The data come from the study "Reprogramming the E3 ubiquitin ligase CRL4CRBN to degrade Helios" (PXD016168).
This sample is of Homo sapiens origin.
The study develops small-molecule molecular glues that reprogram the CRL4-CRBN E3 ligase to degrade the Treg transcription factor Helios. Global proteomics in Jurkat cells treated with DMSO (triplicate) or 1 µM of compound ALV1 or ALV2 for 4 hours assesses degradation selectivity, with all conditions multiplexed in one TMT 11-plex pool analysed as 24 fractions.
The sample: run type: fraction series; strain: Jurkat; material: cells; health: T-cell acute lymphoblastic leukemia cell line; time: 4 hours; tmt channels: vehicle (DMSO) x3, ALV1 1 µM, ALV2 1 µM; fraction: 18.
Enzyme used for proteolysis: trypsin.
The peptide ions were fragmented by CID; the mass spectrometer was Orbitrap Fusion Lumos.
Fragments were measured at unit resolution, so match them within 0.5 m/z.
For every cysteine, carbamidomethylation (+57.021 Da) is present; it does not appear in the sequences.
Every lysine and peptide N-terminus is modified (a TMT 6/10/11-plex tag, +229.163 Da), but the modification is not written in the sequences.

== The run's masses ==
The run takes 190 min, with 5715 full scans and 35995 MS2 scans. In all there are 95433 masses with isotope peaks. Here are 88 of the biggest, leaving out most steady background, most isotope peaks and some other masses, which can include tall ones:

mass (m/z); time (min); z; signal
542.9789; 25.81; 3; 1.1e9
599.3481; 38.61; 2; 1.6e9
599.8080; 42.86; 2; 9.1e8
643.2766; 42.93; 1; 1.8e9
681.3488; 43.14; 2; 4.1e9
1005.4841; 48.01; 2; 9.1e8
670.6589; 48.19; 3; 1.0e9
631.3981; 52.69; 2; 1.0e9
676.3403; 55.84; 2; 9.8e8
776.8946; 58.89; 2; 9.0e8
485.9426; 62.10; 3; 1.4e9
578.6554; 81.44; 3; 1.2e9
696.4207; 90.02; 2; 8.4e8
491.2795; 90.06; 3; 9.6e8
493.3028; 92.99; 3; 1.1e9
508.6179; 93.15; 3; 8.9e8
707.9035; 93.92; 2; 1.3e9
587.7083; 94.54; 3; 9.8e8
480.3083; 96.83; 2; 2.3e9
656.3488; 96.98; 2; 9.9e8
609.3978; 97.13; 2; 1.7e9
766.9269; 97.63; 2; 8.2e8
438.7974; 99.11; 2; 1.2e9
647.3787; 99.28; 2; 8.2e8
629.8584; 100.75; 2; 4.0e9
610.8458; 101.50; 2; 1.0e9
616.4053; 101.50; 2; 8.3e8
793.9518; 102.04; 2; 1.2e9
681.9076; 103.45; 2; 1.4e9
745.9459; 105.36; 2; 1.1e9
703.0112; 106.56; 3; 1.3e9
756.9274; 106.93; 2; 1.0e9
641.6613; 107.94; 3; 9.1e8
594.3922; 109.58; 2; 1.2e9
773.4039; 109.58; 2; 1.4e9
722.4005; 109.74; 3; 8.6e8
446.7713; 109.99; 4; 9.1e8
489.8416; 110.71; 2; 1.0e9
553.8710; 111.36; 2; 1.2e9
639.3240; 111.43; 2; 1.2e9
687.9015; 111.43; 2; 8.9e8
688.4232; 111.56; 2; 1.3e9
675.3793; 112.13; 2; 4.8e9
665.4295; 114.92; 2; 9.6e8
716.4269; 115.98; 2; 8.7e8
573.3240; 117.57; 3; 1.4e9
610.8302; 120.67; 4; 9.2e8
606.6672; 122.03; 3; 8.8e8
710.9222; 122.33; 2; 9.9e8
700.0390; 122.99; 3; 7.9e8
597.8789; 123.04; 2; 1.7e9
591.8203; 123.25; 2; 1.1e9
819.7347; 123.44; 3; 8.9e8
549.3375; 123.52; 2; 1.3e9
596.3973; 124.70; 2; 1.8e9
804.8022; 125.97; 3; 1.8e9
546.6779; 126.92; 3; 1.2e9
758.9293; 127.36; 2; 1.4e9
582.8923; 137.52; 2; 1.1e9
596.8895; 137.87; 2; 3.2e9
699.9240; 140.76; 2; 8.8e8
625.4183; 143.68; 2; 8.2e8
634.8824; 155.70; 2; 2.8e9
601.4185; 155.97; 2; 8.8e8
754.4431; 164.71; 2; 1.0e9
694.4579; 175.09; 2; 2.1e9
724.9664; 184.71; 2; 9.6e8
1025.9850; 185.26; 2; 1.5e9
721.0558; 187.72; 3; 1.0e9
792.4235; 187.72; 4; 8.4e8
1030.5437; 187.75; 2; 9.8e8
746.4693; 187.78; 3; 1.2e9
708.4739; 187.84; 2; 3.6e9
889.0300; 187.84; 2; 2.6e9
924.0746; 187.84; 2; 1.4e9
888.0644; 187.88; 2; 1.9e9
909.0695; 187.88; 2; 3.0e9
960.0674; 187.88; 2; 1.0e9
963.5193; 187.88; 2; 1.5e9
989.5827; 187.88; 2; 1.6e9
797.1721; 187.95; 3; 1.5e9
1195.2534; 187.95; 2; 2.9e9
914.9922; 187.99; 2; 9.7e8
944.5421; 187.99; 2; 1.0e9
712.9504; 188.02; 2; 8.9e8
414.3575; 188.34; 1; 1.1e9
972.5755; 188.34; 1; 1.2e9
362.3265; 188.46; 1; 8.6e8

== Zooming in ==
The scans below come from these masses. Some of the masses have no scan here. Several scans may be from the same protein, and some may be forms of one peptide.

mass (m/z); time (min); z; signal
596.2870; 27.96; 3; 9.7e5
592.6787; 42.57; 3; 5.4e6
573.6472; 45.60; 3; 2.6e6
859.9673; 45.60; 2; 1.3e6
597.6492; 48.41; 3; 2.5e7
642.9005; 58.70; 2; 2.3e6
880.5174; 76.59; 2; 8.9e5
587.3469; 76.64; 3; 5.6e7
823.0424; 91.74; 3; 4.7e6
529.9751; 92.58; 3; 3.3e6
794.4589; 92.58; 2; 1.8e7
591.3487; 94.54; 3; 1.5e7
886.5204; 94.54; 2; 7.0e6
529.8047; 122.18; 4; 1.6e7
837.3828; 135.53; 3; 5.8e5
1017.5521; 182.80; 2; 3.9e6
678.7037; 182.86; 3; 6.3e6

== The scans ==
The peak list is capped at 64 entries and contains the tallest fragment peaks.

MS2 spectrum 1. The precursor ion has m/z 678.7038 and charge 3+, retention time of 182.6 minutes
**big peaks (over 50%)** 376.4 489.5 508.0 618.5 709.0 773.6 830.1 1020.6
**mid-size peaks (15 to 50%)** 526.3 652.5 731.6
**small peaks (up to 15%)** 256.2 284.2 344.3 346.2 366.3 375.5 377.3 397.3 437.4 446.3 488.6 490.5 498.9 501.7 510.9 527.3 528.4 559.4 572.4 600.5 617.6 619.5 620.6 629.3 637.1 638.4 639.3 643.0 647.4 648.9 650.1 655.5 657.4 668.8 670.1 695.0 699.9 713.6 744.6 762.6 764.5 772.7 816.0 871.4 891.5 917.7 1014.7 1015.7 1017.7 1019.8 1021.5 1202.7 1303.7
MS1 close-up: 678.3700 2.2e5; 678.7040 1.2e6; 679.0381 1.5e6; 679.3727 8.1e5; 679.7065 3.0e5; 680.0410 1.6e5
Possible sequences:
1) NPSFSEEPWLEIK - 99%
Ions assigned:
mz,ion
344.3,b1
366.3,y4++
376.4,y1
377.3,y1 M+1
437.4,b6-H2O++
446.3,b6++
489.5,y2
490.5,y2 M+1
508.0,y6++
510.9,b7++
528.4,b3
559.4,b8++
572.4,y7++
600.5,y3-H2O
618.5,y3
619.5,y3 M+1
637.1,y8++
647.4,a4
652.5,b9++
657.4,b4-H2O
699.9,b10-H2O++
709.0,b10++
713.6,y4-H2O
731.6,y4
744.6,b5-H2O
762.6,b5
764.5,b11-H2O++
773.6,b11++
830.1,b12++
891.5,b6
917.7,y5
1014.7,y6
1015.7,y6 M+1
1020.6,b7
1021.5,b7 M+1
1303.7,b9

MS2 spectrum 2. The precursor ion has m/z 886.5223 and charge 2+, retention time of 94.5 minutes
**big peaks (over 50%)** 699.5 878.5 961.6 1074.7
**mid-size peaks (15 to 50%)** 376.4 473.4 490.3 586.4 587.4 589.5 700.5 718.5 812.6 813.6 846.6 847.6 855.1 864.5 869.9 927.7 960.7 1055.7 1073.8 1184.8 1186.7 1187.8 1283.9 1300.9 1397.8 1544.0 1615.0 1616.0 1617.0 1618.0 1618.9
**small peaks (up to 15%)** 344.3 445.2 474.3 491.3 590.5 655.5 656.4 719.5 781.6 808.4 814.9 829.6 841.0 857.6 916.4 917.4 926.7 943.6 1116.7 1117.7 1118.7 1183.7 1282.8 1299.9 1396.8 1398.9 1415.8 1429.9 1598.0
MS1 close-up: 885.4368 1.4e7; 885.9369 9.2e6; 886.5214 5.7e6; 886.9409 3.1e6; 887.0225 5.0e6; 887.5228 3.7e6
Possible sequences:
1) NELLLNQEVNK - 99%
Ions assigned:
mz,ion
344.3,b1
376.4,y1
445.2,a2
473.4,b2
474.3,b2 M+1
490.3,y2
586.4,b3
589.5,y3
590.5,y3 M+1
699.5,b4
700.5,b4 M+1
718.5,y4
719.5,y4 M+1
812.6,b5
846.6,y5
878.5,precursor-NH3++
926.7,b6
943.6,y6-NH3
960.7,y6
1055.7,y7-H2O
1073.8,y7
1183.7,b8
1186.7,y8
1282.8,b9
1299.9,y9
1396.8,b10

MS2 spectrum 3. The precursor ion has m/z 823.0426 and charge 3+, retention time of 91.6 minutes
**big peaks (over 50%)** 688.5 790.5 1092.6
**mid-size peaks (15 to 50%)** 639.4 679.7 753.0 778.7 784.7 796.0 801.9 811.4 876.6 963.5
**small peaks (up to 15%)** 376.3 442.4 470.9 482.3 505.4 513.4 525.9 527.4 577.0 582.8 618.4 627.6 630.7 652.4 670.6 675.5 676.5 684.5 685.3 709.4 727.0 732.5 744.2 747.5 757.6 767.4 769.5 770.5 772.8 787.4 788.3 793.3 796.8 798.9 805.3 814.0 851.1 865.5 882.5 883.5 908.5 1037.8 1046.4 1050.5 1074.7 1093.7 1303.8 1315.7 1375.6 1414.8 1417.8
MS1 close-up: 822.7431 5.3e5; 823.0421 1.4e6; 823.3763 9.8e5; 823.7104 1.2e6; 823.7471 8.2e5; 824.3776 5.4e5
Possible sequences: none found

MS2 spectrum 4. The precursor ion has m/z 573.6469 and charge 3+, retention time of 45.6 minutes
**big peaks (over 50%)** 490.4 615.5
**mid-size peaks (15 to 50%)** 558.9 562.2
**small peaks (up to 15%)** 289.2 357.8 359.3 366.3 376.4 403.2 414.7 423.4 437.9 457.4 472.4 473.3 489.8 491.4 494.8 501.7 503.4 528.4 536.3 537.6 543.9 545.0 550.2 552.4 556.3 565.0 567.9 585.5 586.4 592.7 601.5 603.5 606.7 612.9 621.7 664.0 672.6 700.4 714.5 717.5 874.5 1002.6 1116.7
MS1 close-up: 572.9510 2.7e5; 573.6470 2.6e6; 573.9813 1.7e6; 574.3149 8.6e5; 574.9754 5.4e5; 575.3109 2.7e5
Possible sequences:
1) NLAGECQNINK - 99%
Ions assigned:
mz,ion
376.4,y1
437.9,b6++
457.4,b2
473.3,y2-NH3
490.4,y2
491.4,y2 M+1
503.4,y6++
528.4,b3
558.9,b8++ or y7-H2O++
603.5,y3
615.5,b9++
672.6,b10++
714.5,b5
717.5,y4
874.5,b6
1002.6,b7
1116.7,b8

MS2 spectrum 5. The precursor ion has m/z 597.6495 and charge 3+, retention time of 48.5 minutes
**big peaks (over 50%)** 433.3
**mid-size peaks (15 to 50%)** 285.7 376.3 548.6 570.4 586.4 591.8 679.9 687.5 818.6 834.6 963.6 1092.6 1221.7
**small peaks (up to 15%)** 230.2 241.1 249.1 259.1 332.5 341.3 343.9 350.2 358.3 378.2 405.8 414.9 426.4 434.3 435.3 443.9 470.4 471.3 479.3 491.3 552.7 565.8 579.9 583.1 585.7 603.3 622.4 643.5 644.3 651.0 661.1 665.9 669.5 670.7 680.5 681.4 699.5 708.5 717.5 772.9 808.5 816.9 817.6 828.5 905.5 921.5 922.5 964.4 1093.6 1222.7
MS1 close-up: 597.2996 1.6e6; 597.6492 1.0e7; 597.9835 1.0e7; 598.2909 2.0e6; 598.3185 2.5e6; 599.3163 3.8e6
Possible sequences:
1) QLDTFEEEHGK - 99%
Ions assigned:
mz,ion
285.7,y3++
350.2,y4++
358.3,b1
376.3,y1
405.8,y5-H2O++
414.9,y5++
433.3,y2
434.3,y2 M+1
470.4,y6-H2O++
479.3,y6++
570.4,y3
586.4,b3
591.8,precursor-H2O+++
603.3,y8++
661.1,y9++
669.5,b4-H2O
679.9,b9++
687.5,b4
699.5,y4
708.5,b10++ or y10-H2O++
717.5,y10++
828.5,y5
834.6,b5
963.6,b6
964.4,b6 M+1
1092.6,b7
1093.6,b7 M+1
1221.7,b8
1222.7,b8 M+1

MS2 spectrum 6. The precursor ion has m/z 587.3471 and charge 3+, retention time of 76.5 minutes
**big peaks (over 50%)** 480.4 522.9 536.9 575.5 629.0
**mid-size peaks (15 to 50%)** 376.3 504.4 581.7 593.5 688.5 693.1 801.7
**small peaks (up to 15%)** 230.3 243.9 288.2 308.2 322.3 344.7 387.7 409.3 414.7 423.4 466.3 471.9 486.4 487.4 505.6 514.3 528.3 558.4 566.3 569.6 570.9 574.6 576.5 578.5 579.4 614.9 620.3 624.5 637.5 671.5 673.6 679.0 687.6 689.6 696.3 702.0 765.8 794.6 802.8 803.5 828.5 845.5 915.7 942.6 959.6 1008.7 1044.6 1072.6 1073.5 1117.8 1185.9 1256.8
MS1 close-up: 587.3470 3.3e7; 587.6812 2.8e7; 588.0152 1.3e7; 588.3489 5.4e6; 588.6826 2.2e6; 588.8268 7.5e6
Possible sequences:
1) RQEMANILAQK - 99%
Ions assigned:
mz,ion
322.3,b3++
376.3,y1
423.4,b5++
480.4,b6++
487.4,y2-NH3
504.4,y2
505.6,y2 M+1
514.3,b2
536.9,b7++
558.4,y3-NH3
575.5,y3
576.5,y3 M+1
581.7,precursor-H2O+++
593.5,b8++
614.9,y9-H2O++
629.0,b9++
679.0,y10-H2O++
688.5,y4
689.6,y4 M+1
693.1,b10++
801.7,y5
802.8,y5 M+1
845.5,b5
915.7,y6
942.6,b6-NH3
959.6,b6
1072.6,b7
1073.5,b7 M+1
1117.8,y8
1185.9,b8
1256.8,b9

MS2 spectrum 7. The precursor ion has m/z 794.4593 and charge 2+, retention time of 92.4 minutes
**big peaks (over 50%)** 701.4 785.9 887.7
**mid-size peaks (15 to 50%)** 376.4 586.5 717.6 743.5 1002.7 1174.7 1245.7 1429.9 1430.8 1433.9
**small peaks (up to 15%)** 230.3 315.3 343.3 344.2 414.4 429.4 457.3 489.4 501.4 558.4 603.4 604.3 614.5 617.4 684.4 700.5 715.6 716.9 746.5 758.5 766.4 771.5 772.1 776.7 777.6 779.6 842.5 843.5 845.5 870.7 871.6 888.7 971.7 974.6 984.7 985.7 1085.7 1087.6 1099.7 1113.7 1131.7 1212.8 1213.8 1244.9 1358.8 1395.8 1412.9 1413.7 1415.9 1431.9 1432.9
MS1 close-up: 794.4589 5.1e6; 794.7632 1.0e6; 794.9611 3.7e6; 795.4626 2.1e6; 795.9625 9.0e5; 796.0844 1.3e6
Possible sequences:
1) NLEDGINNLK - 99%
Ions assigned:
mz,ion
344.2,b1
376.4,y1
429.4,a2
457.3,b2
489.4,y2
558.4,a3
586.5,b3
603.4,y3
604.3,y3 M+1
684.4,b4-NH3
700.5,y4-NH3
701.4,b4
717.6,y4
758.5,b5
785.9,precursor-H2O++
870.7,y6-NH3
871.6,b6
887.7,y6
888.7,y6 M+1
984.7,y7-H2O
985.7,b7 or y7-NH3
1002.7,y7
1099.7,b8
1113.7,y8-H2O
1131.7,y8
1212.8,b9
1213.8,b9 M+1
1244.9,y9

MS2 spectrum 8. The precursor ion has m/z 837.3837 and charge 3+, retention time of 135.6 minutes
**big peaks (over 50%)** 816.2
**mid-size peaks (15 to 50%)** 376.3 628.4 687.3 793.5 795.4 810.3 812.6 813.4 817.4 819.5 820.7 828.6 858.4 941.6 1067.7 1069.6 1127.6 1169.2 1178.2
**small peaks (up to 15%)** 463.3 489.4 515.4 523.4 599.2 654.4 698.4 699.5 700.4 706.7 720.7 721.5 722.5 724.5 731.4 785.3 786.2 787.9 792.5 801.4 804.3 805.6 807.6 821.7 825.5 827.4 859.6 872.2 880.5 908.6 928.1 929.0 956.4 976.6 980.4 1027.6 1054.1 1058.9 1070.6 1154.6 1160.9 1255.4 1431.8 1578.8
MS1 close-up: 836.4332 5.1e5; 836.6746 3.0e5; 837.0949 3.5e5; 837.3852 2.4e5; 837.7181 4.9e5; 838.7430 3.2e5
Possible sequences:
1) VGELPSETCNDFHPM(ox)FFTH - 99%
Ions assigned:
mz,ion
515.4,b3
628.4,b4
698.4,y5
785.3,y12++
795.4,y6
812.6,b6
858.4,b13++
941.6,b7
980.4,b15++
1054.1,b16++ or y17-H2O++
1127.6,b17++
1169.2,b18-H2O++
1178.2,b18++
1431.8,b11
1578.8,b12

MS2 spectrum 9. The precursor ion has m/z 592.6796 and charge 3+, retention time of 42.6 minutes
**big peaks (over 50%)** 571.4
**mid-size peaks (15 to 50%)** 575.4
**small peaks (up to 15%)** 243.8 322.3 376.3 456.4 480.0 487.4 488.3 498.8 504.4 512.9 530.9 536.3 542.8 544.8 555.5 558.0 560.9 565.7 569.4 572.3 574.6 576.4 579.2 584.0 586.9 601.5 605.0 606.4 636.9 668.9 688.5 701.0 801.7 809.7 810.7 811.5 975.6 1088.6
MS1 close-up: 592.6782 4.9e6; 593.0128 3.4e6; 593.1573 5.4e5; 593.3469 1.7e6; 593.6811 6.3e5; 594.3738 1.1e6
Against scan 6, the neutral mass is about 16.00 Da heavier. The peaks in common include scan 6's y1, y2, y3 and y4. Shifted by that mass, divided by the ion's charge: scan 6's b6++ to 488.3, b7 to 1088.6, b7++ to 544.8, b8++ to 601.5, b9++ to 636.9.
Possible sequences:
1) RQEM(ox)ANILAQK - 99%
Ions assigned:
mz,ion
376.3,y1
488.3,b6++
504.4,y2
544.8,b7++
575.4,y3
576.4,y3 M+1
586.9,precursor-H2O+++
601.5,b8++
636.9,b9++
688.5,y4
701.0,b10++
1088.6,b7

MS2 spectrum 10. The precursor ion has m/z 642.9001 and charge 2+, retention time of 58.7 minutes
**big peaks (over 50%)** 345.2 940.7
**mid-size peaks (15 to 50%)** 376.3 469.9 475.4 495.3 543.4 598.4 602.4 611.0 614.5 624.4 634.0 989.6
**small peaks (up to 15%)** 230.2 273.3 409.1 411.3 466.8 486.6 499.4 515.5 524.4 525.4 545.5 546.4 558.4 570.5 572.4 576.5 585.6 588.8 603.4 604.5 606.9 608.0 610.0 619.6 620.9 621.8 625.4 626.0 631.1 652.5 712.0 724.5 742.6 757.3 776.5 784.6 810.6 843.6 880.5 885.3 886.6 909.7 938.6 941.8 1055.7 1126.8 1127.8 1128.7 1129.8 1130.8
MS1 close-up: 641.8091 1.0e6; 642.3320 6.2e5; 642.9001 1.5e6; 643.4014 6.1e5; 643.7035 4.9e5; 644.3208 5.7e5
Possible sequences:
1) DPTVPAVK - 98%
Ions assigned:
mz,ion
345.2,b1
376.3,y1
475.4,y2
515.5,a3
543.4,b3
546.4,y3
614.5,a4
624.4,b4-H2O
625.4,b4-H2O M+1
634.0,precursor-H2O++
742.6,y5
810.6,b6
843.6,y6
909.7,b7
940.7,y7
941.8,y7 M+1

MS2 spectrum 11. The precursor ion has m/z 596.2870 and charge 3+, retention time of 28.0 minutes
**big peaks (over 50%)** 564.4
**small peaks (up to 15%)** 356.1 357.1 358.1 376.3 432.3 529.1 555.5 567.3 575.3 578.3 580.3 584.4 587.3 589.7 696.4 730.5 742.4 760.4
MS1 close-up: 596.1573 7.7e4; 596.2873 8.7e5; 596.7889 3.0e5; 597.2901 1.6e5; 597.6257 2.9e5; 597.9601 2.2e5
Possible sequences: no peptide assigned

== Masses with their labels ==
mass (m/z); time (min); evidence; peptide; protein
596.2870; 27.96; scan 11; unknown; -
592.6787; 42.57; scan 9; RQEM(ox)ANILAQK; ELMO1
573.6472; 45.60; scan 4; NLAGECQNINK; SYNE2
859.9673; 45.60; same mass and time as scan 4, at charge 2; NLAGECQNINK; SYNE2
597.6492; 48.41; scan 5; QLDTFEEEHGK; SYNE2
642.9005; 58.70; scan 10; DPTVPAVK; SYNE2
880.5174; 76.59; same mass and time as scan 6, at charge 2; RQEMANILAQK; ELMO1
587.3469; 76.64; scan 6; RQEMANILAQK; ELMO1
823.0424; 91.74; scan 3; unknown; -
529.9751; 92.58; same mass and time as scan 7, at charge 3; NLEDGINNLK; SYNE2
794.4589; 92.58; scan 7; NLEDGINNLK; SYNE2
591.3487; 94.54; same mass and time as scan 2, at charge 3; NELLLNQEVNK; SYNE2
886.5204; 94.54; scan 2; NELLLNQEVNK; SYNE2
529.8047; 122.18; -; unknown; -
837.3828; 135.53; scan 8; VGELPSETCNDFHPM(ox)FFTH; ELMO1
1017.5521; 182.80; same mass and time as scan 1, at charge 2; NPSFSEEPWLEIK; SYNE2
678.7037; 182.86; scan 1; NPSFSEEPWLEIK; SYNE2

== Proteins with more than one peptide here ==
- Scans 1, 2, 4, 5, 7 and 10: 6 peptides of Nesprin-2 (SYNE2, Q8WXH0). These scans cover residues 548-558, 1457-1464, 2215-2227, 2701-2710, 2965-2975 and 3037-3047 of its 6885 residues.
- Scans 6, 8 and 9: 2 peptides of Engulfment and cell motility protein 1 (ELMO1, Q92556). These scans cover residues 259-269 and 430-448 of its 727 residues.